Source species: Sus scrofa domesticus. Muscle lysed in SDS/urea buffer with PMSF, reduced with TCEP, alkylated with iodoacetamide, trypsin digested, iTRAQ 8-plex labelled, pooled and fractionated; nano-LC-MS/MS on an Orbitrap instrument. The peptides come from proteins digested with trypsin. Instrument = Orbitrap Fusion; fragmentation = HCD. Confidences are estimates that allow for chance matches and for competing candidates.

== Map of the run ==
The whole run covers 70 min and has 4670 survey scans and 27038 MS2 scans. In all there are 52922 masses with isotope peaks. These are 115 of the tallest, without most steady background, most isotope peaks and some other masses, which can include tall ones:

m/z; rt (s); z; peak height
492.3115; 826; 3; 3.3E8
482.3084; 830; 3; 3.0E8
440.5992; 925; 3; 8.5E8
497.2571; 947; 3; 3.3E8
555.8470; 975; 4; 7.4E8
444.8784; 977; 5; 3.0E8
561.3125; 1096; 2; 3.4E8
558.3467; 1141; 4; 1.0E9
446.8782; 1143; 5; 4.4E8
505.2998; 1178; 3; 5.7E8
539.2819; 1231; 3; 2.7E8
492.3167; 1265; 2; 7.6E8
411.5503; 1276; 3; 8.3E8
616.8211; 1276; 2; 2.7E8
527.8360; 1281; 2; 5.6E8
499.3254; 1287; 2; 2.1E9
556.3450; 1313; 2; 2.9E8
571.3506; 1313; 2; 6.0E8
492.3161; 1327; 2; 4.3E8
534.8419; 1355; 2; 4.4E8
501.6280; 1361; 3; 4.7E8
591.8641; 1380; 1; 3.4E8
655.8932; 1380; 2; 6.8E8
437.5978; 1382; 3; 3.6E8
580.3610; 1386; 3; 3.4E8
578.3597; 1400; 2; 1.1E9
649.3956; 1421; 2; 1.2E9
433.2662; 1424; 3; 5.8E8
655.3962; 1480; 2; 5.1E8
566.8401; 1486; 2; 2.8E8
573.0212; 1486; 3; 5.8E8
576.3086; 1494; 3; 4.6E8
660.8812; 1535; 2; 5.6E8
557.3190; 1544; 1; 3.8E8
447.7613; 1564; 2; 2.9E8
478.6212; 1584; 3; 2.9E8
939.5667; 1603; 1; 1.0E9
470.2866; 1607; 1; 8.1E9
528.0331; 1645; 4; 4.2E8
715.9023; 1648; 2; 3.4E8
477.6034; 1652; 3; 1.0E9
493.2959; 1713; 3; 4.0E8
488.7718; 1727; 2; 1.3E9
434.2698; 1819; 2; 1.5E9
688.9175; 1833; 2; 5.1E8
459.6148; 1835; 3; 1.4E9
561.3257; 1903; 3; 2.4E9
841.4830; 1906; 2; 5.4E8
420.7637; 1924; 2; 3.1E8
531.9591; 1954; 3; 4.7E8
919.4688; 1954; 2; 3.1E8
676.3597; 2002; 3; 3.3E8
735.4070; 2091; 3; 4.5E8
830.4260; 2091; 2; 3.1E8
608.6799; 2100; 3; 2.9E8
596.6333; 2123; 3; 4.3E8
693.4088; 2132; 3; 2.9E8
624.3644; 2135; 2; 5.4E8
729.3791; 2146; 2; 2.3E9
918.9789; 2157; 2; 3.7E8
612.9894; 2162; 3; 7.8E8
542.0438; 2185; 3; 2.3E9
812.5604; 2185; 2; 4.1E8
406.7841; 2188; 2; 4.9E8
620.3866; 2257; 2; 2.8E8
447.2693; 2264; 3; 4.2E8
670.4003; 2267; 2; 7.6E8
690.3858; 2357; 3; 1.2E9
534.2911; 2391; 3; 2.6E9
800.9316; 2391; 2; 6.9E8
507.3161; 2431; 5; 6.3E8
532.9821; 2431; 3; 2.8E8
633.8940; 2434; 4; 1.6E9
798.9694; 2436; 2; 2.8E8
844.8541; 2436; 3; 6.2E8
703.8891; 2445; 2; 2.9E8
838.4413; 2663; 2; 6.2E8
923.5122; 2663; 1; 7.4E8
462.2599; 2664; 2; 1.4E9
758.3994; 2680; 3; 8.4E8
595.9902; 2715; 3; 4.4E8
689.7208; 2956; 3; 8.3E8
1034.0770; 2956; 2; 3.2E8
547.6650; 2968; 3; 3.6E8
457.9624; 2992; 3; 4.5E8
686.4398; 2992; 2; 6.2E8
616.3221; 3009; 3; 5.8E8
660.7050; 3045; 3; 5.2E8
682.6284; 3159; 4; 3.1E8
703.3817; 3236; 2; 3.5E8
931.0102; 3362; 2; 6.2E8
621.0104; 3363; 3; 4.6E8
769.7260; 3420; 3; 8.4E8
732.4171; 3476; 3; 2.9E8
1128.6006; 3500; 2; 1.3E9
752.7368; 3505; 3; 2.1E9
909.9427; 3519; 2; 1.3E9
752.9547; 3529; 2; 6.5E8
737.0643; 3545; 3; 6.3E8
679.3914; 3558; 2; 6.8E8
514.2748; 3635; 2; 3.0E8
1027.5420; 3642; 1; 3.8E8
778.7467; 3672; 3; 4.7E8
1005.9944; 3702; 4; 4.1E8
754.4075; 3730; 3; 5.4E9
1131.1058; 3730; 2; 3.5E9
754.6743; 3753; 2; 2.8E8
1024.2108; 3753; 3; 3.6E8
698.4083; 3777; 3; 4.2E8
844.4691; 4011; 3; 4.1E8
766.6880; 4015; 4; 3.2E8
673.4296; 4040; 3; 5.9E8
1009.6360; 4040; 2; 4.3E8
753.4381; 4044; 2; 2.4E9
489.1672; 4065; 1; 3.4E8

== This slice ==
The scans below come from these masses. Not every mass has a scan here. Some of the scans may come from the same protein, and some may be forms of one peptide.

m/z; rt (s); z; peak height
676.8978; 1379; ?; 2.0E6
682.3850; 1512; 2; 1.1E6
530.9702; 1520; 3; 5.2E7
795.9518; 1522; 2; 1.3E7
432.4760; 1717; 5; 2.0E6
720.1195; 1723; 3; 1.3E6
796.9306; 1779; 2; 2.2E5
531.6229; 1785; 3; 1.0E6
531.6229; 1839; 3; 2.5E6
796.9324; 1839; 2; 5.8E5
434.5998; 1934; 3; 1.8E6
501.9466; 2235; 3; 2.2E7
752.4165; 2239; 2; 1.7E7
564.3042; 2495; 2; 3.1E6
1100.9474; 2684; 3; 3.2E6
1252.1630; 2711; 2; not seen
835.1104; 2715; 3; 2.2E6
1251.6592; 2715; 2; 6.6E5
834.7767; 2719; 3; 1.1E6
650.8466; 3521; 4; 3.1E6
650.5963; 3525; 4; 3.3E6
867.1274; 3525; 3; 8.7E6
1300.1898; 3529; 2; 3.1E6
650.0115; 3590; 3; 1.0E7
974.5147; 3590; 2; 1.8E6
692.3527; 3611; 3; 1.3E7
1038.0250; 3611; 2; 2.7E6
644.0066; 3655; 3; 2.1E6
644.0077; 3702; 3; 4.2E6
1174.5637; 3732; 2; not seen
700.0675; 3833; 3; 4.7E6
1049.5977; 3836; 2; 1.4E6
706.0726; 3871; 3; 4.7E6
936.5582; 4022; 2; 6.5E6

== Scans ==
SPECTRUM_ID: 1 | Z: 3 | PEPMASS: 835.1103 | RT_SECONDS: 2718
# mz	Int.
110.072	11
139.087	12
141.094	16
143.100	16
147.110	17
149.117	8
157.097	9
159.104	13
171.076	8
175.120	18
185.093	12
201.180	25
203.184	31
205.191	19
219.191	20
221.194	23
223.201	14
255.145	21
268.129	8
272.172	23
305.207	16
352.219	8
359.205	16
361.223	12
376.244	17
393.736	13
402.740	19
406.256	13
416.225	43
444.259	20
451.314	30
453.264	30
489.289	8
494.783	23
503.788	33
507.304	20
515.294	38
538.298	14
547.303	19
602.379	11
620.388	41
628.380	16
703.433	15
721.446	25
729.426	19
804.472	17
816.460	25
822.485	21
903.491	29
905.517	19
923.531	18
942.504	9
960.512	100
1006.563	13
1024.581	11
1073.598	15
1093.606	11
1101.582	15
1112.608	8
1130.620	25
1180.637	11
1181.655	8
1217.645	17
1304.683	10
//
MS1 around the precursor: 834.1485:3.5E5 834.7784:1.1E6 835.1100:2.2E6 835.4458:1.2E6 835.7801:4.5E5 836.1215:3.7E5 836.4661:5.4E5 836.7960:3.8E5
Identified fragments: y_1+ (175.120) | y_2+ (272.172) | y_3+ (359.205) | y_4+ (416.225) | y_5+ (515.294) | y_6+ (628.380) | y_7+ (729.426) | y_8+ (816.460) | y_9+ (903.491) | y_10+ (960.512) | y_11+ (1073.598) | y_12+ (1130.620) | y_13+ (1217.645) | y_14+ (1304.683) | b_1+ (406.256) | b_2+ (507.304) | b_3+ (620.388) | b_4+ (721.446) | b_5+ (822.485) | b_6+ (923.531) | b_7+ (1024.581) | y_2-NH3+ (255.145) | y_10-H2O+ (942.504) | y_12-H2O+ (1112.608) | b_2-H2O+ (489.289) | b_3-H2O+ (602.379) | b_4-H2O+ (703.433) | b_5-H2O+ (804.472) | b_6-H2O+ (905.517) | b_7-H2O+ (1006.563) | b_8-H2O+ (1093.606) | b_9-H2O+ (1180.637) | int(VG) (157.097) | int(SP) (185.093)
Leading candidate: [+304.2054]-TTITTTTSSSSGLGSSTIVGSPR with an M+1 precursor (99%)
Protein: Myeloid associated differentiation marker (MYADM, A0A8D1RZD6)

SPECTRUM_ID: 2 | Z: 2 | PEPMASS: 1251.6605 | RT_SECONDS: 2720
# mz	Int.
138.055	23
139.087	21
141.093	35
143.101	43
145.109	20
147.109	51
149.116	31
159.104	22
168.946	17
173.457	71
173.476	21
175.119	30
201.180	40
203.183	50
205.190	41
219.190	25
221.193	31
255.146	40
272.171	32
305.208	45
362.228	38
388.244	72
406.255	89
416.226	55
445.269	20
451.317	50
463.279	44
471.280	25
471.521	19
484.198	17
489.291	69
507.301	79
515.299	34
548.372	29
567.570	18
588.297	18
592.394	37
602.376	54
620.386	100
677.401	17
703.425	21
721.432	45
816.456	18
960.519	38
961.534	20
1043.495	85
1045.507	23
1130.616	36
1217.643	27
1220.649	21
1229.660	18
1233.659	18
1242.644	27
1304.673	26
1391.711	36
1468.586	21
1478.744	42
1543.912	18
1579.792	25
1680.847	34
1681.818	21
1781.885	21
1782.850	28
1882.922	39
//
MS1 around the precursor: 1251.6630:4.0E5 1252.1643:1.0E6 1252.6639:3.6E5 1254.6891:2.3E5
Identified fragments: y_1+ (175.119) | y_2+ (272.171) | y_4+ (416.226) | y_5+ (515.299) | y_8+ (816.456) | y_10+ (960.519) | y_12+ (1130.616) | y_13+ (1217.643) | y_14+ (1304.673) | y_15+ (1391.711) | y_16+ (1478.744) | y_17+ (1579.792) | y_18+ (1680.847) | y_19+ (1781.885) | y_20+ (1882.922) | b_1+ (406.255) | b_2+ (507.301) | b_3+ (620.386) | b_4+ (721.432) | y_2-NH3+ (255.146) | b_2-H2O+ (489.291) | b_3-H2O+ (602.376) | b_4-H2O+ (703.425) | a_3+ (592.394) | prec-H2O++ (1242.644)
Leading candidate: [+304.2054]-TTITTTTSSSSGLGSSTIVGSPR (99%)
Protein: Myeloid associated differentiation marker (MYADM, A0A8D1RZD6)

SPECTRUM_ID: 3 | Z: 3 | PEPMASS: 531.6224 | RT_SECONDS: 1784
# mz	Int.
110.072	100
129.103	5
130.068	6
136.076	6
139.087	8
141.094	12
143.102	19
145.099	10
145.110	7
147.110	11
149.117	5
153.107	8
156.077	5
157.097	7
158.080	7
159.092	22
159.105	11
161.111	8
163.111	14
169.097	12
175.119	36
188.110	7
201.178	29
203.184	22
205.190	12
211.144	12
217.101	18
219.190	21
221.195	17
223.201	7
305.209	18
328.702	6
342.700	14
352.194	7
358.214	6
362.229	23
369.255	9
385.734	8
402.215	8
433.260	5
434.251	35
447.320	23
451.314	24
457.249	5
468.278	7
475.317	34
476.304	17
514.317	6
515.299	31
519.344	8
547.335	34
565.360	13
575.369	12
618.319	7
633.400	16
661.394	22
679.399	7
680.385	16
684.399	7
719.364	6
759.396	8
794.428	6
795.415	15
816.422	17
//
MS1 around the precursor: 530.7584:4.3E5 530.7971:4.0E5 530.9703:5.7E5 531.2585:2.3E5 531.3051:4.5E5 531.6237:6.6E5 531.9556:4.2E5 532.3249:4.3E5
Identified fragments: y_1+ (451.314) | y_2+ (565.360) | y_3+ (680.385) | y_4+ (795.415) | b_1+ (362.229) | b_2+ (475.317) | b_3+ (661.394) | b_5++ (457.249) | a_2+ (447.320) | a_3+ (633.400) | imm(H) (110.072) | imm(W) (159.092) | intact tag (305.209)
Leading candidate: [+304.2054]-GIWHN[+0.9840]DNK[+304.2054] (95%)
Protein: Creatine kinase M-type (CKM, Q5XLD3) (or a close relative)

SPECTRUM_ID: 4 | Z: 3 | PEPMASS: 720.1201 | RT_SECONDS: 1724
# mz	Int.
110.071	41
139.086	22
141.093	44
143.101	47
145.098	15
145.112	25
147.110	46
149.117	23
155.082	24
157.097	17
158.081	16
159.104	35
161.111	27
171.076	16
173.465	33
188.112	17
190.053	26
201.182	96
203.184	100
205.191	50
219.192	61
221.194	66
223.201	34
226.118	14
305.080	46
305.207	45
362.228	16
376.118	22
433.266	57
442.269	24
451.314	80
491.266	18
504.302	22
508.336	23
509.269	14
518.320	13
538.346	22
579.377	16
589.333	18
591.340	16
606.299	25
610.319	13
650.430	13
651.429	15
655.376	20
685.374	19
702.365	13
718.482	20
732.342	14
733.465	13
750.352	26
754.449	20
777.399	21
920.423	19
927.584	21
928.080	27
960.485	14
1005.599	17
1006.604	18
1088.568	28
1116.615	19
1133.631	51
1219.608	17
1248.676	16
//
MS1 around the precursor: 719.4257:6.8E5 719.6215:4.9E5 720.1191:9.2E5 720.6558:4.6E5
Identified fragments: y_1+ (451.314) | y_2+ (538.346) | y_3+ (651.429) | b_1+ (362.228) | b_3+ (518.320) | b_4+ (655.376) | b_5+ (754.449) | imm(H) (110.071)
Leading candidate: [+304.2054]-GGVHVK[+304.2054]LAHLSK[+304.2054] (90%)
Protein: Creatine kinase M-type (CKM, Q5XLD3)

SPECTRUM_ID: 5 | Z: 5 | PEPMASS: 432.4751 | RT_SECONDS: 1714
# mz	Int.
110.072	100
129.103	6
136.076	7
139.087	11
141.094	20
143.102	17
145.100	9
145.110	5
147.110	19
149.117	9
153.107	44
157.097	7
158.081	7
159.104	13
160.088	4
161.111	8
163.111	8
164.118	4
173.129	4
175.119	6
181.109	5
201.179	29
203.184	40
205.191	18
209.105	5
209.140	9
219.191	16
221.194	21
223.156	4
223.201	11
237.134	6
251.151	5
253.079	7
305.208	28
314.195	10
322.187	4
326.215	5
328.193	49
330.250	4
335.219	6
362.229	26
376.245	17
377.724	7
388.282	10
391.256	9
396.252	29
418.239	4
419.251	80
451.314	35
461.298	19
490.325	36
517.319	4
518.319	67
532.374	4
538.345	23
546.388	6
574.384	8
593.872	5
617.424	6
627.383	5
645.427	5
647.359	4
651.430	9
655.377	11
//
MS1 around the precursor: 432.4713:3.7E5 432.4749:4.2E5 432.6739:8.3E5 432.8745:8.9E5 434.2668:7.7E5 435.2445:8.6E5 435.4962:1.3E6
The same neutral mass as scan 4, in a different charge state and at about the same time. The peaks in common include scan 4's b_1+, b_3+, b_4+, y_1+, y_2+ and y_3+.
Identified fragments: y_1+ (451.314) | y_2+ (538.345) | y_3+ (651.430) | y_3++ (326.215) | b_1+ (362.229) | b_2+ (419.251) | b_3+ (518.319) | b_4+ (655.377) | b_4++ (328.193) | b_5++ (377.724) | b_6++ (593.872) | b_6+++ (396.252) | a_2+ (391.256) | a_3+ (490.325) | a_4+ (627.383) | int(GV-CO) (129.103) | int(GV) (157.097) | int(VH) (237.134) | int(VK[+304.2054]) (532.374) | int(K[+304.2054]L) (546.388) | int(K[+304.2054]LA) (617.424) | imm(H) (110.072) | intact tag (305.208)
Leading candidate: [+304.2054]-GGVHVK[+304.2054]LAHLSK[+304.2054] (99%)
Protein: Creatine kinase M-type (CKM, Q5XLD3)

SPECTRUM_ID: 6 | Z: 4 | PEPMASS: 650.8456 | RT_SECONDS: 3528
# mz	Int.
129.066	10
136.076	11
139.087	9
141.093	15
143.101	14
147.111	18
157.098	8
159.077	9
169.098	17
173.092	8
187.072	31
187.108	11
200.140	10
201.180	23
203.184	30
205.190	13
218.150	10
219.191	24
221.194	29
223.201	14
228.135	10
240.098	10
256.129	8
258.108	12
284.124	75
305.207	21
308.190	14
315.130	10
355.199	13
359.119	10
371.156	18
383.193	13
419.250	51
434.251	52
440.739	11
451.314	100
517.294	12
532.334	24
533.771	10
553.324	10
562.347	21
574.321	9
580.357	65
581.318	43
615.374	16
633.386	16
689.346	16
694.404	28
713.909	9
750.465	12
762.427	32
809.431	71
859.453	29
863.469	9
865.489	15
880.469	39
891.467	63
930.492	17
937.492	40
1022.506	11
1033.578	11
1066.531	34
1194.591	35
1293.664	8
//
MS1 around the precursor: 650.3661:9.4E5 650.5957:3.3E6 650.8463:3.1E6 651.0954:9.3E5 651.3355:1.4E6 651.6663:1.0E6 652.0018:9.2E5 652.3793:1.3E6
Identified fragments: y_1+ (451.314) | y_2+ (580.357) | y_4+ (750.465) | y_5+ (865.489) | y_7+ (1033.578) | y_7++ (517.294) | b_1+ (434.251) | b_2+ (581.318) | b_3+ (694.404) | b_4+ (809.431) | b_5+ (880.469) | b_6+ (937.492) | b_7+ (1066.531) | b_8+ (1194.591) | b_9+ (1293.664) | y_2-H2O+ (562.347) | y_3-H2O+ (633.386) | a_2+ (553.324) | int(AG) (129.066) | int(DA-CO) (159.077) | int(PA) (169.098) | int(DA) (187.072) | int(VS) (187.108) | int(QV-CO) (200.140) | int(QV) (228.135) | int(EQ-H2O) (240.098) | int(SPA) (256.129) | int(EQ) (258.108) | int(PAD) (284.124) | int(GEQ) (315.130) | int(SPAD) (371.156) | int(PADV) (383.193)
Leading candidate: [+304.2054]-EFLDAGEQVVSSPADVAEK[+304.2054] with an M+1 precursor (99%)
Protein: 3-hydroxyisobutyrate dehydrogenase, mitochondrial (HIBADH, A0A0B8S072)

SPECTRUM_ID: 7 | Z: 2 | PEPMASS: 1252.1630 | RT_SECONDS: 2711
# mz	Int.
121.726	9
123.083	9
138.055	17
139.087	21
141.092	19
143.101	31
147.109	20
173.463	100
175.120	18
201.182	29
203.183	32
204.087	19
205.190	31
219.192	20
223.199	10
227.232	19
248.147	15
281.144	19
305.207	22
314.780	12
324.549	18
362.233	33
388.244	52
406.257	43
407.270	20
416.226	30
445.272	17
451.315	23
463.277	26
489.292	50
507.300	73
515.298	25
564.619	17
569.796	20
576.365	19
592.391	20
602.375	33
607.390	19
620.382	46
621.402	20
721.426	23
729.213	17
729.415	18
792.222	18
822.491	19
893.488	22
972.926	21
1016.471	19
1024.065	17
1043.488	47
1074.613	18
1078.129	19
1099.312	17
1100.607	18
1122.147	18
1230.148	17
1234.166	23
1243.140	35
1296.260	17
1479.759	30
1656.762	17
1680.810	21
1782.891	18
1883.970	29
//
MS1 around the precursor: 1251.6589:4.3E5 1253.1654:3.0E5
Identified fragments: y_1+ (175.120) | y_4+ (416.226) | y_5+ (515.298) | y_7+ (729.415) | y_18+ (1680.810) | b_1+ (406.257) | b_2+ (507.300) | b_3+ (620.382) | b_4+ (721.426) | b_5+ (822.491) | b_2-H2O+ (489.292) | b_3-H2O+ (602.375) | a_3+ (592.391) | prec-NH3++ (1243.140) | intact tag (305.207)
Leading candidate: [+304.2054]-TTITTTTSSSSGLGSSTIVGSPR with an M+1 precursor (90%)
Protein: Myeloid associated differentiation marker (MYADM, A0A8D1RZD6)

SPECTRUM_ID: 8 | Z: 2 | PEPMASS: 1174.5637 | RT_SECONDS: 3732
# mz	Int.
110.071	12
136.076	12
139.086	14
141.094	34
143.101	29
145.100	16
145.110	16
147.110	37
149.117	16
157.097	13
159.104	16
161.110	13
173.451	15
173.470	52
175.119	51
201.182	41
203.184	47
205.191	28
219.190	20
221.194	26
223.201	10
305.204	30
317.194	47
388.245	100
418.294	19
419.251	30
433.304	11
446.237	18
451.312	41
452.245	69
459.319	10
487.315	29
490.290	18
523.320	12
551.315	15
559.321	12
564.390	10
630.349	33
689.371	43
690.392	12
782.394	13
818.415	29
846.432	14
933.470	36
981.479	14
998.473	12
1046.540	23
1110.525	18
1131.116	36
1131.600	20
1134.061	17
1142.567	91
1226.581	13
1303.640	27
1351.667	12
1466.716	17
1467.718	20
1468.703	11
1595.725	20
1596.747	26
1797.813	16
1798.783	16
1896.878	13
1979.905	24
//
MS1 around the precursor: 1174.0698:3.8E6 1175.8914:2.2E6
Identified fragments: y_1+ (175.119) | y_3+ (317.194) | y_4+ (446.237) | y_5+ (559.321) | y_6+ (630.349) | y_8+ (846.432) | y_9+ (933.470) | y_10+ (1046.540) | y_12+ (1303.640) | y_13+ (1466.716) | y_14+ (1595.725) | y_16+ (1797.813) | y_17+ (1896.878) | b_1+ (452.245) | b_2+ (551.315) | b_2-CH4SO+ (487.315) | b_5-CH4SO+ (818.415) | b_6-CH4SO+ (981.479) | b_7-CH4SO+ (1110.525) | b_9-CH4SO+ (1351.667) | a_2+ (523.320) | prec-CH4SO++ (1142.567) | imm(Y) (136.076) | y_13+ 13C (1467.718)
Leading candidate: [+304.2054]-M[+15.9949]VSDEYEQLSSEALEAAR (99%)
Protein: Large ribosomal subunit protein uL16 (RPL10, Q29195)

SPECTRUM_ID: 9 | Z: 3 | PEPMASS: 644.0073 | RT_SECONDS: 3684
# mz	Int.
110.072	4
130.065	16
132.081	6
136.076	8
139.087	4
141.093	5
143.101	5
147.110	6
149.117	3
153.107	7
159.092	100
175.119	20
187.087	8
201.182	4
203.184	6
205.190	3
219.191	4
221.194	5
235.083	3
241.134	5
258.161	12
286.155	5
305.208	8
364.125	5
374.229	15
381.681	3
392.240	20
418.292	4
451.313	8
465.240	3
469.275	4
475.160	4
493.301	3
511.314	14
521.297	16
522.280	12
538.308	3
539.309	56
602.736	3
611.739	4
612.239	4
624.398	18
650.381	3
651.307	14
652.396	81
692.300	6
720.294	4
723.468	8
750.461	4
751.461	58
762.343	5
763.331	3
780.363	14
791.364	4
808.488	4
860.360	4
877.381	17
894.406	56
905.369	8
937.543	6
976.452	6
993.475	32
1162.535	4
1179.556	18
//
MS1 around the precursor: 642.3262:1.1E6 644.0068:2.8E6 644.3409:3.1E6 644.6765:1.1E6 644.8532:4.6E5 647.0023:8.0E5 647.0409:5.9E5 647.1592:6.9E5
Identified fragments: y_1+ (175.119) | y_4+ (522.280) | y_6+ (780.363) | y_7+ (894.406) | y_8+ (993.475) | y_9+ (1179.556) | b_1+ (392.240) | b_2+ (539.309) | b_3+ (652.396) | b_4+ (751.461) | b_5+ (937.543) | y_6-H2O+ (762.343) | y_6-NH3+ (763.331) | y_6-H2O++ (381.681) | y_7-NH3+ (877.381) | y_8-NH3+ (976.452) | y_9-NH3+ (1162.535) | b_2-H2O+ (521.297) | a_2+ (511.314) | a_3+ (624.398) | a_4+ (723.468) | int(D[-18.0106]H) (235.083) | int(VW-CO) (258.161) | int(VW) (286.155) | int(ED[-18.0106]H) (364.125) | imm(H) (110.072) | imm(W) (159.092)
Leading candidate: [+304.2054]-SFLVWVNEED[-18.0106]HLR (85%); alternatively something unlisted (15%)
Protein: Creatine kinase M-type (CKM, Q5XLD3)

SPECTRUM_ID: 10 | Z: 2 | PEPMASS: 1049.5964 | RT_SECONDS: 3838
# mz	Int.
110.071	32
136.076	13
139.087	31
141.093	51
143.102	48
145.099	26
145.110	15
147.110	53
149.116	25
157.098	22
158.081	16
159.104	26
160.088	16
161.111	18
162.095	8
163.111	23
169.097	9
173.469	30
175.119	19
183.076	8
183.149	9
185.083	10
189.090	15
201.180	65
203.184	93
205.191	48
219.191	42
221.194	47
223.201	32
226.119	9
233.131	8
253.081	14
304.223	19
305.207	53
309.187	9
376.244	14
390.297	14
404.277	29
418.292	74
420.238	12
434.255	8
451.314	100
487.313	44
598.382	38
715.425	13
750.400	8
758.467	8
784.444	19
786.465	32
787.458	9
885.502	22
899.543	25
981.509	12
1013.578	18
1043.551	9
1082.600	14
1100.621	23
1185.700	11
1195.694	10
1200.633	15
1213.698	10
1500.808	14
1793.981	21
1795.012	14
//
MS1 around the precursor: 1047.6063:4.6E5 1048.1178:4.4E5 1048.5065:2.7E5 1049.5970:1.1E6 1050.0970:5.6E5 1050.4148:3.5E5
Identified fragments: y_1+ (451.314) | y_2+ (598.382) | y_4+ (784.444) | b_1+ (418.292) | b_2+ (487.313) | b_4+ (715.425) | b_5+ (786.465) | b_6+ (899.543) | b_7+ (1013.578) | b_8+ (1100.621) | b_9+ (1213.698) | b_12+ (1500.808) | b_8-H2O+ (1082.600) | b_9-H2O+ (1195.694) | a_1+ (390.297) | a_5+ (758.467) | a_9+ (1185.700)
Leading candidate: [+304.2054]-LS[-18.0106]VEALNSLTGEFK[+304.2054] (85%); alternatively [+304.2054]-LSVE[-18.0106]ALNSLTGEFK[+304.2054] (5%)
The site of the modification is ambiguous.
Protein: Creatine kinase M-type (CKM, Q5XLD3)

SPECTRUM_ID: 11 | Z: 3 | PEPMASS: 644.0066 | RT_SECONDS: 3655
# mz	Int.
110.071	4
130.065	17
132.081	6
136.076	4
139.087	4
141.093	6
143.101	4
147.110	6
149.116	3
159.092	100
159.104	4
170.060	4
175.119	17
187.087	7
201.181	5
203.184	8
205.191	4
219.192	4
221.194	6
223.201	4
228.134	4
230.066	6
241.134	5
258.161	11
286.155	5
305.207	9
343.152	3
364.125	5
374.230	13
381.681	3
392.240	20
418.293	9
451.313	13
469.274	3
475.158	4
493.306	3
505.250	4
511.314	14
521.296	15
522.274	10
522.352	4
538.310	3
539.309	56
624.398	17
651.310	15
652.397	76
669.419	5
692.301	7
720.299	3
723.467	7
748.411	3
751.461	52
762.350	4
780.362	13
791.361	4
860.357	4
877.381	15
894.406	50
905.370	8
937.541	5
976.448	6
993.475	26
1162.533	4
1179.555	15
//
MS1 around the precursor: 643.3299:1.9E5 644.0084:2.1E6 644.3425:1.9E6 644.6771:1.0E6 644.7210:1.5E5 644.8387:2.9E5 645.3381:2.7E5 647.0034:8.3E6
The same precursor as scan 9 and at about the same time. The peaks in common include scan 9's b_4+, b_5+, y_1+, y_4+, y_6+, y_7+, y_8+ and y_9+.
Identified fragments: y_1+ (175.119) | y_4+ (522.274) | y_5+ (651.310) | y_6+ (780.362) | y_7+ (894.406) | y_8+ (993.475) | y_9+ (1179.555) | b_1+ (392.240) | b_2+ (539.309) | b_3+ (652.397) | b_4+ (751.461) | b_5+ (937.541) | y_4-NH3+ (505.250) | y_6-H2O+ (762.350) | y_6-H2O++ (381.681) | y_7-NH3+ (877.381) | y_8-NH3+ (976.448) | y_9-NH3+ (1162.533) | b_2-H2O+ (521.296) | a_2+ (511.314) | a_3+ (624.398) | a_4+ (723.467) | int(VW-CO) (258.161) | int(VW) (286.155) | int(ED[-18.0106]H) (364.125) | imm(H) (110.071) | imm(W) (159.092)
Leading candidate: [+304.2054]-SFLVWVNEED[-18.0106]HLR (85%); alternatively something unlisted (15%)
Protein: Creatine kinase M-type (CKM, Q5XLD3)

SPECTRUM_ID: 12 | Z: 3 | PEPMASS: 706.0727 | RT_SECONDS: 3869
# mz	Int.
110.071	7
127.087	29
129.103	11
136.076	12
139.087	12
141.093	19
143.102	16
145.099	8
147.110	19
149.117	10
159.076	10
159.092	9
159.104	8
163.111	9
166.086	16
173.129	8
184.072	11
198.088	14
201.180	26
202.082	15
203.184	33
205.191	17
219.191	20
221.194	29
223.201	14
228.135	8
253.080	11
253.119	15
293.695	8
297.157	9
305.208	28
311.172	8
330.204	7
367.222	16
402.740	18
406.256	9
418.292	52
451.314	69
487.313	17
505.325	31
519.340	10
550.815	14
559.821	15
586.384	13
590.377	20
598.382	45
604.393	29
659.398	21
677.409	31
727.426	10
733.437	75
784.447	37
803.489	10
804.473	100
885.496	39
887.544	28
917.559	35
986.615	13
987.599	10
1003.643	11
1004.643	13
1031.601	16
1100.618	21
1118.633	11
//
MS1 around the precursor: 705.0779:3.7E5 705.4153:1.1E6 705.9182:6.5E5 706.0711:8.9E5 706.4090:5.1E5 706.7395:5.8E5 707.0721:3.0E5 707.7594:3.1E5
Against scan 10, the neutral mass is about 18.02 Da heavier. Recurring here: that scan's b_1+, y_1+, y_2+ and y_4+. Shifted by that mass: scan 10's b_2+ to 505.325, b_4+ to 733.437, b_5+ to 804.473, b_6+ to 917.559, b_7+ to 1031.601.
Identified fragments: y_1+ (451.314) | y_2+ (598.382) | y_3+ (727.426) | y_4+ (784.447) | y_5+ (885.496) | b_1+ (418.292) | b_2+ (505.325) | b_3+ (604.393) | b_4+ (733.437) | b_5+ (804.473) | b_6+ (917.559) | b_7+ (1031.601) | b_8+ (1118.633) | b_2-H2O+ (487.313) | b_3-H2O+ (586.384) | b_8-H2O+ (1100.618) | int(TG) (159.076) | int(NS-H2O) (184.072) | int(NS) (202.082) | int(LN) (228.135)
Leading candidate: [+304.2054]-LSVEALNSLTGEFK[+304.2054] (99%)
Protein: Creatine kinase M-type (CKM, Q5XLD3)

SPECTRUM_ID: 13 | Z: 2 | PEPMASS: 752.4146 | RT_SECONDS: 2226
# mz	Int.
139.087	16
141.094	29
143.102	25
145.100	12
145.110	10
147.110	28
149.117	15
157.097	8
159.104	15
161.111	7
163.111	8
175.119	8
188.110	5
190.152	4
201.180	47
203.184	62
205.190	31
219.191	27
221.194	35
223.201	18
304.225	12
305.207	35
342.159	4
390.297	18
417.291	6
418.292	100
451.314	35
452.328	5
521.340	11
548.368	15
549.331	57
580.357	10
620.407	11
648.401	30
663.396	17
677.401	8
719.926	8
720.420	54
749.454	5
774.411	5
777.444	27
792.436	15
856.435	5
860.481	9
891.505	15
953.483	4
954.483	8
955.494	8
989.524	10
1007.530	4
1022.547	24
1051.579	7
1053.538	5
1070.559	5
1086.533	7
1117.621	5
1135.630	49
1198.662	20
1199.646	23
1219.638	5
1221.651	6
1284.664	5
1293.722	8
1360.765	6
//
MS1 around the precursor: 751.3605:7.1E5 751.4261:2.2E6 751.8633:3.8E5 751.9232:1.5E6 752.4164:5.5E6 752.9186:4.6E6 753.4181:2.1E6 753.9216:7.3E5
Identified fragments: y_1+ (451.314) | y_2+ (580.357) | y_4+ (856.435) | y_5+ (955.494) | y_6+ (1086.533) | b_1+ (418.292) | b_2+ (549.331) | b_3+ (648.401) | b_4+ (777.444) | b_6+ (1053.538) | y_3-CH4SO+ (663.396) | y_4-CH4SO+ (792.436) | y_5-CH4SO+ (891.505) | y_6-CH4SO+ (1022.547) | b_5-CH4SO+ (860.481) | b_6-CH4SO+ (989.524) | a_1+ (390.297) | a_2+ (521.340) | a_3+ (620.407) | prec-CH4SO++ (720.420)
Leading candidate: [+304.2054]-LMVEM[+15.9949]EK[+304.2054] (99%)
Protein: Creatine kinase M-type (CKM, Q5XLD3)

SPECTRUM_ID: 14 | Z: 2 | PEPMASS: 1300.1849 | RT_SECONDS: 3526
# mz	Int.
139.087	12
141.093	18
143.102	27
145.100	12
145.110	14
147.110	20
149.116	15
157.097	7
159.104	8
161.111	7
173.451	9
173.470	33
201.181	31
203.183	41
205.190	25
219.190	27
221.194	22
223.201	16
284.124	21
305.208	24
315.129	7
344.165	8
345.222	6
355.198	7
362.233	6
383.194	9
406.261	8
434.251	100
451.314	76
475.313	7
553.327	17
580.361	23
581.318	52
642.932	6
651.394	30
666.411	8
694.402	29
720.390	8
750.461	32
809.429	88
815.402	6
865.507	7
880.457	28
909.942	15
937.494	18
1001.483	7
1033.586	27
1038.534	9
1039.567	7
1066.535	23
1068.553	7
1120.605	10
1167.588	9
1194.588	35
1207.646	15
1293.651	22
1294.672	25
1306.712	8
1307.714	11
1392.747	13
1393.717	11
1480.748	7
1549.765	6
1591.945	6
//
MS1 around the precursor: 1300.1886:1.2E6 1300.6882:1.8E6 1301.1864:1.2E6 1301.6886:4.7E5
Identified fragments: y_1+ (451.314) | y_2+ (580.361) | y_3+ (651.394) | y_4+ (750.461) | y_5+ (865.507) | y_7+ (1033.586) | y_8+ (1120.605) | y_9+ (1207.646) | y_10+ (1306.712) | b_1+ (434.251) | b_2+ (581.318) | b_3+ (694.402) | b_4+ (809.429) | b_5+ (880.457) | b_6+ (937.494) | b_7+ (1066.535) | b_8+ (1194.588) | b_9+ (1293.651) | b_10+ (1392.747) | b_12-NH3+ (1549.765) | a_1+ (406.261) | a_2+ (553.327) | a_3+ (666.411) | a_7+ (1038.534) | int(PAD) (284.124) | int(GEQ) (315.129) | intact tag (305.208) | y_10+ 13C (1307.714)
Leading candidate: [+304.2054]-EFLDAGEQVVSSPADVAEK[+304.2054] (99%)
Protein: 3-hydroxyisobutyrate dehydrogenase, mitochondrial (HIBADH, A0A0B8S072)

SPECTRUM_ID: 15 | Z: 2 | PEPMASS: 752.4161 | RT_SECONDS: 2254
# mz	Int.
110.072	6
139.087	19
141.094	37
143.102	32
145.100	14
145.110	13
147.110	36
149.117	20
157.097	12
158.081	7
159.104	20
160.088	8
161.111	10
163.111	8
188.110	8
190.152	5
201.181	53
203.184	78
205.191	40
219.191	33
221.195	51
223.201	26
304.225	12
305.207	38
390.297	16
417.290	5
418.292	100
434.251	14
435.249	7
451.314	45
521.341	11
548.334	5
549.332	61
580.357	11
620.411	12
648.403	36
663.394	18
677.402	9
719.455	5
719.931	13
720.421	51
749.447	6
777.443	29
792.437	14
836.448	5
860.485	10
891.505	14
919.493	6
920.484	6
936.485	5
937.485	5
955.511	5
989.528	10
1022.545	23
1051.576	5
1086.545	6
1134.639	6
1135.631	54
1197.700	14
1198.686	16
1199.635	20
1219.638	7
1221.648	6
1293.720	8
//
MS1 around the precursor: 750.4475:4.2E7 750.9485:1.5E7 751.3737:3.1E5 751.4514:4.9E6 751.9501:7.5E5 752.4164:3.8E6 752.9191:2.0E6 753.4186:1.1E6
Same precursor as scan 13 and at about the same time. The peaks in common include scan 13's b_1+, b_2+, b_3+, b_4+, y_1+, y_2+, y_5+ and y_6+.
Identified fragments: y_1+ (451.314) | y_2+ (580.357) | y_5+ (955.511) | y_6+ (1086.545) | b_1+ (418.292) | b_2+ (549.332) | b_3+ (648.403) | b_4+ (777.443) | y_3-CH4SO+ (663.394) | y_4-CH4SO+ (792.437) | y_5-CH4SO+ (891.505) | y_5-H2O+ (937.485) | y_6-CH4SO+ (1022.545) | b_5-CH4SO+ (860.485) | b_6-CH4SO+ (989.528) | a_1+ (390.297) | a_2+ (521.341) | a_3+ (620.411) | a_4+ (749.447) | prec-CH4SO++ (720.421)
Leading candidate: [+304.2054]-LMVEM[+15.9949]EK[+304.2054] (99%)
Protein: Creatine kinase M-type (CKM, Q5XLD3)

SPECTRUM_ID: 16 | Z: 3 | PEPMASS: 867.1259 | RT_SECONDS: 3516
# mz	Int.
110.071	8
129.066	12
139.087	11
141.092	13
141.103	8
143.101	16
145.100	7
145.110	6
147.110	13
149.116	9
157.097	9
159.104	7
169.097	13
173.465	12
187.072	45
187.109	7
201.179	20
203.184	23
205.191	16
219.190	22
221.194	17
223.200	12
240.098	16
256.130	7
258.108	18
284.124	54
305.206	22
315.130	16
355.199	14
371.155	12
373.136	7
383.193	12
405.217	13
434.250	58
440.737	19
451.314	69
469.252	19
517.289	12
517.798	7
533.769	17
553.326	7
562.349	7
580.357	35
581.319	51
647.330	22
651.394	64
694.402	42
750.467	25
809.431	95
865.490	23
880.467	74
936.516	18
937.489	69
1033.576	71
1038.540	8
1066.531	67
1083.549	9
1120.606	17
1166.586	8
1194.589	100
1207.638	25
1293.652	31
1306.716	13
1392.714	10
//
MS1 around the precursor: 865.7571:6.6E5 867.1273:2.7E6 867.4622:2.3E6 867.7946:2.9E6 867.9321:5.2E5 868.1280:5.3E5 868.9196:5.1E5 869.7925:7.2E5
The same neutral mass as scan 14, in a different charge state and at about the same time. Recurring here: scan 14's y_2+, y_3+, y_4+, y_5+, y_7+, y_8+, y_9+ and y_10+.
Identified fragments: y_1+ (451.314) | y_2+ (580.357) | y_3+ (651.394) | y_4+ (750.467) | y_5+ (865.490) | y_6+ (936.516) | y_7+ (1033.576) | y_7++ (517.289) | y_8+ (1120.606) | y_9+ (1207.638) | y_10+ (1306.716) | y_18++ (1083.549) | b_1+ (434.250) | b_2+ (581.319) | b_3+ (694.402) | b_4+ (809.431) | b_5+ (880.467) | b_6+ (937.489) | b_7+ (1066.531) | b_8+ (1194.589) | b_9+ (1293.652) | b_10+ (1392.714) | y_2-H2O+ (562.349) | a_2+ (553.326) | a_7+ (1038.540) | a_8+ (1166.586) | int(AG) (129.066) | int(PA) (169.097) | int(DA) (187.072) | int(EQ-H2O) (240.098) | int(EQ) (258.108) | int(PAD) (284.124) | int(GEQ) (315.130) | int(SPAD) (371.155) | int(DAGE) (373.136) | int(PADV) (383.193)
Leading candidate: [+304.2054]-EFLDAGEQVVSSPADVAEK[+304.2054] (99%)
Protein: 3-hydroxyisobutyrate dehydrogenase, mitochondrial (HIBADH, A0A0B8S072)

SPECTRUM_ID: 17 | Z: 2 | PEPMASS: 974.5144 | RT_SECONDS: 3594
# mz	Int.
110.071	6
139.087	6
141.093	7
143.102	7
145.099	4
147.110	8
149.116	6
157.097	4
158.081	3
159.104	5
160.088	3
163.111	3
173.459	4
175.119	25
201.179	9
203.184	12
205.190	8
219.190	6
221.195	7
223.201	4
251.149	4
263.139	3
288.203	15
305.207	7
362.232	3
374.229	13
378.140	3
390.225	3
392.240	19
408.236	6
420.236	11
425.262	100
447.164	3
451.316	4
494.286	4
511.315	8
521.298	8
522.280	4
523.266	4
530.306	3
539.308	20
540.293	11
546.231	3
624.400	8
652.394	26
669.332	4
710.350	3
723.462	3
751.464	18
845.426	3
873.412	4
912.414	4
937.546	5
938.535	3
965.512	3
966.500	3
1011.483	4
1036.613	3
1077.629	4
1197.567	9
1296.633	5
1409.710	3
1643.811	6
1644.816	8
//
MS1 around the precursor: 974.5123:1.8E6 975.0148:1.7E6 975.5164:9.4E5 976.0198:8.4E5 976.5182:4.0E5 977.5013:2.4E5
Against scan 9, the neutral mass is about 18.01 Da heavier. The peaks in common include that scan's b_1+, b_2+, b_3+, b_4+, b_5+ and y_1+. Shifted by that mass: that scan's y_4+ to 540.293, y_7+ to 912.414, y_8+ to 1011.483, y_9+ to 1197.567.
Identified fragments: y_1+ (175.119) | y_2+ (288.203) | y_3+ (425.262) | y_4+ (540.293) | y_5+ (669.332) | y_7+ (912.414) | y_8+ (1011.483) | y_9+ (1197.567) | y_10+ (1296.633) | y_11+ (1409.710) | b_1+ (392.240) | b_2+ (539.308) | b_3+ (652.394) | b_4+ (751.464) | b_5+ (937.546) | b_6+ (1036.613) | y_3-NH3+ (408.236) | y_4-H2O+ (522.280) | y_4-NH3+ (523.266) | b_2-H2O+ (521.298) | b_11-NH3+ (1643.811) | a_2+ (511.315) | a_3+ (624.400) | prec-H2O++ (965.512) | int(HL) (251.149) | imm(H) (110.071) | b_11-NH3+ 13C (1644.816)
Leading candidate: [+304.2054]-SFLVWVNEEDHLR (99%)
Protein: Creatine kinase M-type (CKM, Q5XLD3)

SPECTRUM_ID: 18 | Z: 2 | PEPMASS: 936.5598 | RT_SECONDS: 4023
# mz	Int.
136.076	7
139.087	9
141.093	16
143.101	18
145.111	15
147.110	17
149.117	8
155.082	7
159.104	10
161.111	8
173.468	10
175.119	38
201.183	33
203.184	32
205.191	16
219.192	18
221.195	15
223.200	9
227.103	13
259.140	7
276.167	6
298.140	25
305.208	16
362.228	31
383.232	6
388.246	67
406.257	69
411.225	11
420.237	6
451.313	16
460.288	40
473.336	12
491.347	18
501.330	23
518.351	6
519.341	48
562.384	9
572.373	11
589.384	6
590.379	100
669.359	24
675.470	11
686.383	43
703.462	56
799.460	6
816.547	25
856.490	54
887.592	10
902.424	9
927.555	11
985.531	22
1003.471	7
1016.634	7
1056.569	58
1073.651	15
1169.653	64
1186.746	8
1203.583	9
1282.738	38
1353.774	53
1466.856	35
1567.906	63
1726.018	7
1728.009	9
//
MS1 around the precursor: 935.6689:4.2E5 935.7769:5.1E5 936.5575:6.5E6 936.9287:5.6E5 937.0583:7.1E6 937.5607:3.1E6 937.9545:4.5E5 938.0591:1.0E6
Identified fragments: y_1+ (175.119) | y_2+ (276.167) | y_4+ (460.288) | y_6+ (686.383) | y_7+ (799.460) | y_8+ (856.490) | y_9+ (985.531) | y_10+ (1056.569) | y_11+ (1169.653) | y_12+ (1282.738) | y_13+ (1353.774) | y_14+ (1466.856) | b_1+ (406.257) | b_2+ (519.341) | b_3+ (590.379) | b_4+ (703.462) | b_5+ (816.547) | b_6+ (887.592) | b_7+ (1016.634) | b_8+ (1073.651) | b_9+ (1186.746) | y_2-NH3+ (259.140) | y_6-NH3+ (669.359) | y_8-NH3++ (420.237) | b_2-H2O+ (501.330) | b_3-H2O+ (572.373) | a_2+ (491.347) | a_3+ (562.384) | a_4+ (675.470) | prec-H2O++ (927.555) | int(PE) (227.103) | int(PEA) (298.140) | int(IPEA) (411.225)
Leading candidate: [+304.2054]-TIAIIAEGIPEALTR (99%)
Protein: ATP-citrate synthase (ACLY, A0A0B8RW53)

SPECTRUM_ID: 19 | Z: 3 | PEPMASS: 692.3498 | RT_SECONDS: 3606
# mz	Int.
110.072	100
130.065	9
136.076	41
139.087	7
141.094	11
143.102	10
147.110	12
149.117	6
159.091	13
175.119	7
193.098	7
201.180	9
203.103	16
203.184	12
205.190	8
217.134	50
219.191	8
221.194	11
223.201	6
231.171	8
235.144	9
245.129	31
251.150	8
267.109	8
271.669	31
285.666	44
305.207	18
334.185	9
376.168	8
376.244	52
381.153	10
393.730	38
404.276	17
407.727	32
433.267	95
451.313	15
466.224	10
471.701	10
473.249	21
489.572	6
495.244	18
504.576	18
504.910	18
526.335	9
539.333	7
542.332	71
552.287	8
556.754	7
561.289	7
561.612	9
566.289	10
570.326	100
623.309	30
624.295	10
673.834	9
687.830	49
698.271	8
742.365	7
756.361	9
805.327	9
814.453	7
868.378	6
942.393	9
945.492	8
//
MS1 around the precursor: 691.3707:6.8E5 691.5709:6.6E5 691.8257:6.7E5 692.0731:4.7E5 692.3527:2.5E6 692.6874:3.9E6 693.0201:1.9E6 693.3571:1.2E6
Identified fragments: y_2+ (231.171) | b_1+ (376.244) | b_2+ (433.267) | b_3+ (570.326) | b_3++ (285.666) | b_5+ (814.453) | b_5++ (407.727) | b_6+ (945.492) | b_6++ (473.249) | b_7++ (566.289) | b_8++ (623.309) | b_9++ (687.830) | b_10++ (756.361) | a_3+ (542.332) | int(PF-CO) (217.134) | int(PF) (245.129) | int(HL) (251.150) | int(EH) (267.109) | int(PFM) (376.168) | int(NEH) (381.153) | int(PFMWNE) (805.327) | imm(H) (110.072) | imm(Y) (136.076) | imm(W) (159.091)
Leading candidate: [+304.2054]-AGHPFMWNEHLGYVL (99%)
Protein: Creatine kinase M-type (CKM, Q5XLD3)

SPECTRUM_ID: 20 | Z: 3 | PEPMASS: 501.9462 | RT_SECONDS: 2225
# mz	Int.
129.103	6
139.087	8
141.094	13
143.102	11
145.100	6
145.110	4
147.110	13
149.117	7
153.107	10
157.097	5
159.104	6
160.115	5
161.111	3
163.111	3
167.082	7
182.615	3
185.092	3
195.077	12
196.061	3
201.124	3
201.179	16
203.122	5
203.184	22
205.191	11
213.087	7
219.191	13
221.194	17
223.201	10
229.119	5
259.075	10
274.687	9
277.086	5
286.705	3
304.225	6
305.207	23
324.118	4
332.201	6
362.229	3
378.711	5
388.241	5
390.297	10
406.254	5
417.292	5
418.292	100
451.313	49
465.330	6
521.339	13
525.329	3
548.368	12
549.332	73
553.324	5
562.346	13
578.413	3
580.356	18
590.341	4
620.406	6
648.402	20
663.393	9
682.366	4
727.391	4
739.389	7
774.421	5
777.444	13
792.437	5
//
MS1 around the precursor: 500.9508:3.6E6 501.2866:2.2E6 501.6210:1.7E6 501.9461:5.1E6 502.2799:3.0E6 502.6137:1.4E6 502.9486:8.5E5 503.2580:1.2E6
Same neutral mass as scan 15, at another charge and at about the same time. Recurring here: that scan's b_1+, b_2+, b_3+, b_4+, y_1+ and y_2+.
Identified fragments: y_1+ (451.313) | y_2+ (580.356) | y_3+ (727.391) | b_1+ (418.292) | b_2+ (549.332) | b_3+ (648.402) | b_4+ (777.444) | y_2-H2O+ (562.346) | y_3-CH4SO+ (663.393) | y_4-CH4SO+ (792.437) | a_1+ (390.297) | a_2+ (521.339) | a_3+ (620.406) | int(VE-CO) (201.124) | int(VE) (229.119)
Leading candidate: [+304.2054]-LMVEM[+15.9949]EK[+304.2054] (99%)
Protein: Creatine kinase M-type (CKM, Q5XLD3)

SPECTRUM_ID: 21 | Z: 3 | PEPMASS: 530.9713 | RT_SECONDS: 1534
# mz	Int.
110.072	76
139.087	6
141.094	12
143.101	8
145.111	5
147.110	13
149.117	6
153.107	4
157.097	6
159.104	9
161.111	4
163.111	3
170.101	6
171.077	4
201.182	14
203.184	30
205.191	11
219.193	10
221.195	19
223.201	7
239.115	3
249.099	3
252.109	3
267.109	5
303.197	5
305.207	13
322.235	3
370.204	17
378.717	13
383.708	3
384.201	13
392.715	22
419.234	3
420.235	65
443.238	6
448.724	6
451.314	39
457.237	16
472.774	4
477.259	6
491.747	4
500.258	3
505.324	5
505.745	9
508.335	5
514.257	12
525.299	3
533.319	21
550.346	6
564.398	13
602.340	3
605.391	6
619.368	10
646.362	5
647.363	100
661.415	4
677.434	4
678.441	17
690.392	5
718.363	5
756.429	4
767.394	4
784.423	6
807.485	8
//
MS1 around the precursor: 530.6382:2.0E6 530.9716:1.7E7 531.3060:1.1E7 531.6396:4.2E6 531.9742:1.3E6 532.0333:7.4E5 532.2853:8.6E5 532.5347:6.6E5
Identified fragments: y_1+ (451.314) | y_2+ (564.398) | y_3+ (678.441) | y_4+ (807.485) | y_5++ (472.774) | b_1+ (420.235) | b_2+ (533.319) | b_3+ (647.363) | b_4+ (784.423) | b_4++ (392.715) | b_5++ (457.237) | b_6++ (514.257) | y_3-NH3+ (661.415) | b_4-NH3+ (767.394) | b_4-H2O++ (383.708) | b_4-NH3++ (384.201) | b_5-NH3++ (448.724) | b_6-NH3++ (505.745) | a_2+ (505.324) | a_3+ (619.368) | a_4+ (756.429) | prec-NH3+++ (525.299) | int(HE-H2O) (249.099) | int(NH) (252.109) | int(HE) (267.109) | imm(H) (110.072)
Leading candidate: [+304.2054]-DLNHENLK[+304.2054] (99%)
Protein: Creatine kinase M-type (CKM, Q5XLD3)

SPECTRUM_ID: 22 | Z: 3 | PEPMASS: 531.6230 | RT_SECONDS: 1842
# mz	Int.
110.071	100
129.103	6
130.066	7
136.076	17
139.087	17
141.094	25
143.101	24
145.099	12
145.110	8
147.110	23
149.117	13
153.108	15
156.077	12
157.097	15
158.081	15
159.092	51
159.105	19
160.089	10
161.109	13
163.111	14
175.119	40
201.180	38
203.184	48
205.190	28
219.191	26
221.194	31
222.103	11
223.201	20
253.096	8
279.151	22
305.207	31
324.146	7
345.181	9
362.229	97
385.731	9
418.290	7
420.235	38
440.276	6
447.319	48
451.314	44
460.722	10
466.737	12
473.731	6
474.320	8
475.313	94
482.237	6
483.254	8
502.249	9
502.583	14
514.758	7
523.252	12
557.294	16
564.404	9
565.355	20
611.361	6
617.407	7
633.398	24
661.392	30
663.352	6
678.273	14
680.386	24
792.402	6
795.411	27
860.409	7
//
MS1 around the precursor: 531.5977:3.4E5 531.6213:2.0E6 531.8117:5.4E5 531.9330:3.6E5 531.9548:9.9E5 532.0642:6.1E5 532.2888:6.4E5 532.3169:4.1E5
Same precursor as scan 3. The peaks in common include scan 3's b_1+, b_2+, b_3+, y_1+, y_2+, y_3+ and y_4+.
Identified fragments: y_1+ (451.314) | y_2+ (565.355) | y_3+ (680.386) | y_4+ (795.411) | y_5++ (466.737) | b_1+ (362.229) | b_2+ (475.313) | b_3+ (661.392) | b_6++ (514.758) | y_3-NH3+ (663.352) | a_2+ (447.319) | a_3+ (633.398) | imm(H) (110.071) | imm(W) (159.092) | intact tag (305.207)
Leading candidate: [+304.2054]-GIWHN[+0.9840]DNK[+304.2054] (99%)
Protein: Creatine kinase M-type (CKM, Q5XLD3) (or a close relative)

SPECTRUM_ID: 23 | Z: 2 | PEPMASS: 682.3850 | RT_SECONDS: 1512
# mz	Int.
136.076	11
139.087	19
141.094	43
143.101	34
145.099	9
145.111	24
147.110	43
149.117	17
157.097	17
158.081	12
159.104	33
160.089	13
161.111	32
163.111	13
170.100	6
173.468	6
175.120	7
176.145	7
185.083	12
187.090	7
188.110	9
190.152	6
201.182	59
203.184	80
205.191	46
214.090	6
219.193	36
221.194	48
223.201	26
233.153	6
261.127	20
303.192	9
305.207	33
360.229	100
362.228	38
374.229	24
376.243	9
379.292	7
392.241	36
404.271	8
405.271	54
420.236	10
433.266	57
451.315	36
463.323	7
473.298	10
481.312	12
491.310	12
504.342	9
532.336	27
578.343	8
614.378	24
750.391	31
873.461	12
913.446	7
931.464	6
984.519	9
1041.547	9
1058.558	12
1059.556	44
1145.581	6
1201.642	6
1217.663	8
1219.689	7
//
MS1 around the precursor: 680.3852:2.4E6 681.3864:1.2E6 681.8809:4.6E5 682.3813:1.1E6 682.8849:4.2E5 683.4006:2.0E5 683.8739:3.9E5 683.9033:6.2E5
Identified fragments: y_1+ (451.315) | y_2+ (614.378) | y_5+ (873.461) | b_1+ (392.241) | b_2+ (491.310) | b_3+ (578.343) | b_5+ (750.391) | b_6+ (913.446) | b_2-H2O+ (473.298) | a_2+ (463.323) | imm(Y) (136.076)
Leading candidate: [+304.2054]-SVSGDYK[+304.2054] (45%); alternatively something unlisted (55%)
Protein: Serpin domain-containing protein (A0A8D0PGG6), if the peptide is right

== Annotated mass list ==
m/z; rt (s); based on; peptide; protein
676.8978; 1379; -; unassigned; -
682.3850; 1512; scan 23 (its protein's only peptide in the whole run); [+304.2054]-SVSGDYK[+304.2054] (only a guess); Serpin domain-containing protein (A0A8D0PGG6), if the peptide is right (rests on one peptide)
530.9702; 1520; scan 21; [+304.2054]-DLNHENLK[+304.2054]; CKM
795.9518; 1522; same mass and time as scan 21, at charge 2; [+304.2054]-DLNHENLK[+304.2054]; CKM
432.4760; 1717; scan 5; [+304.2054]-GGVHVK[+304.2054]LAHLSK[+304.2054]; CKM
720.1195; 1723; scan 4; [+304.2054]-GGVHVK[+304.2054]LAHLSK[+304.2054]; CKM
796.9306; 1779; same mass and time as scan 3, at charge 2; [+304.2054]-GIWHN[+0.9840]DNK[+304.2054]; CKM (or a close relative)
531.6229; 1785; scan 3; [+304.2054]-GIWHN[+0.9840]DNK[+304.2054]; CKM (or a close relative)
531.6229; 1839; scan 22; [+304.2054]-GIWHN[+0.9840]DNK[+304.2054]; CKM (or a close relative)
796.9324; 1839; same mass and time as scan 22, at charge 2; [+304.2054]-GIWHN[+0.9840]DNK[+304.2054]; CKM (or a close relative)
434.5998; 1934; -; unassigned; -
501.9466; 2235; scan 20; [+304.2054]-LMVEM[+15.9949]EK[+304.2054]; CKM
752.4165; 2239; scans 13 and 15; [+304.2054]-LMVEM[+15.9949]EK[+304.2054]; CKM
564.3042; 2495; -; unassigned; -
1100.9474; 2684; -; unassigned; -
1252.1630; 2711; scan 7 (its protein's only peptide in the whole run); [+304.2054]-TTITTTTSSSSGLGSSTIVGSPR with an M+1 precursor; MYADM (rests on one peptide)
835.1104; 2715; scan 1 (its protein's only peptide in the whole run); [+304.2054]-TTITTTTSSSSGLGSSTIVGSPR with an M+1 precursor; MYADM (rests on one peptide)
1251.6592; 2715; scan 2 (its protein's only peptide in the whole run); [+304.2054]-TTITTTTSSSSGLGSSTIVGSPR; MYADM (rests on one peptide)
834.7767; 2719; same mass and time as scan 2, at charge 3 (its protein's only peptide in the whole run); [+304.2054]-TTITTTTSSSSGLGSSTIVGSPR; MYADM (rests on one peptide)
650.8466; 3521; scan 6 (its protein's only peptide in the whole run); [+304.2054]-EFLDAGEQVVSSPADVAEK[+304.2054] with an M+1 precursor; HIBADH (rests on one peptide)
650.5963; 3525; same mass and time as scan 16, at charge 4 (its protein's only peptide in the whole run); [+304.2054]-EFLDAGEQVVSSPADVAEK[+304.2054]; HIBADH (rests on one peptide)
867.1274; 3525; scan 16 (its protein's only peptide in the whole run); [+304.2054]-EFLDAGEQVVSSPADVAEK[+304.2054]; HIBADH (rests on one peptide)
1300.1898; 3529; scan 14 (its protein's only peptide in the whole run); [+304.2054]-EFLDAGEQVVSSPADVAEK[+304.2054]; HIBADH (rests on one peptide)
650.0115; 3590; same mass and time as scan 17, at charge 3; [+304.2054]-SFLVWVNEEDHLR; CKM
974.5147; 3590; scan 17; [+304.2054]-SFLVWVNEEDHLR; CKM
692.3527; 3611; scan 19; [+304.2054]-AGHPFMWNEHLGYVL; CKM
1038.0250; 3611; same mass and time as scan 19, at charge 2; [+304.2054]-AGHPFMWNEHLGYVL; CKM
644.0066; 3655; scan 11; [+304.2054]-SFLVWVNEED[-18.0106]HLR; CKM
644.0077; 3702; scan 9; [+304.2054]-SFLVWVNEED[-18.0106]HLR; CKM
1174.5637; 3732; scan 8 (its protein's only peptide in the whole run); [+304.2054]-M[+15.9949]VSDEYEQLSSEALEAAR; RPL10 (rests on one peptide)
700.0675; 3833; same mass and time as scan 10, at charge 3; [+304.2054]-LS[-18.0106]VEALNSLTGEFK[+304.2054] (site uncertain); CKM
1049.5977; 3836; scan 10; [+304.2054]-LS[-18.0106]VEALNSLTGEFK[+304.2054] (site uncertain); CKM
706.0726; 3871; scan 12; [+304.2054]-LSVEALNSLTGEFK[+304.2054]; CKM
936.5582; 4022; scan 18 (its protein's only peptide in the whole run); [+304.2054]-TIAIIAEGIPEALTR; ACLY (rests on one peptide)

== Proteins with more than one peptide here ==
- Scans 3, 4, 5, 9, 10, 11, 12, 13, 15, 17, 19, 20, 21 and 22: 7 peptides of Creatine kinase M-type (CKM, Q5XLD3). These scans cover residues 109-116, 157-170, 216-236, 267-281, 293-304 and 359-365 of its 381 residues. 1 of the peptides could also come from a close relative.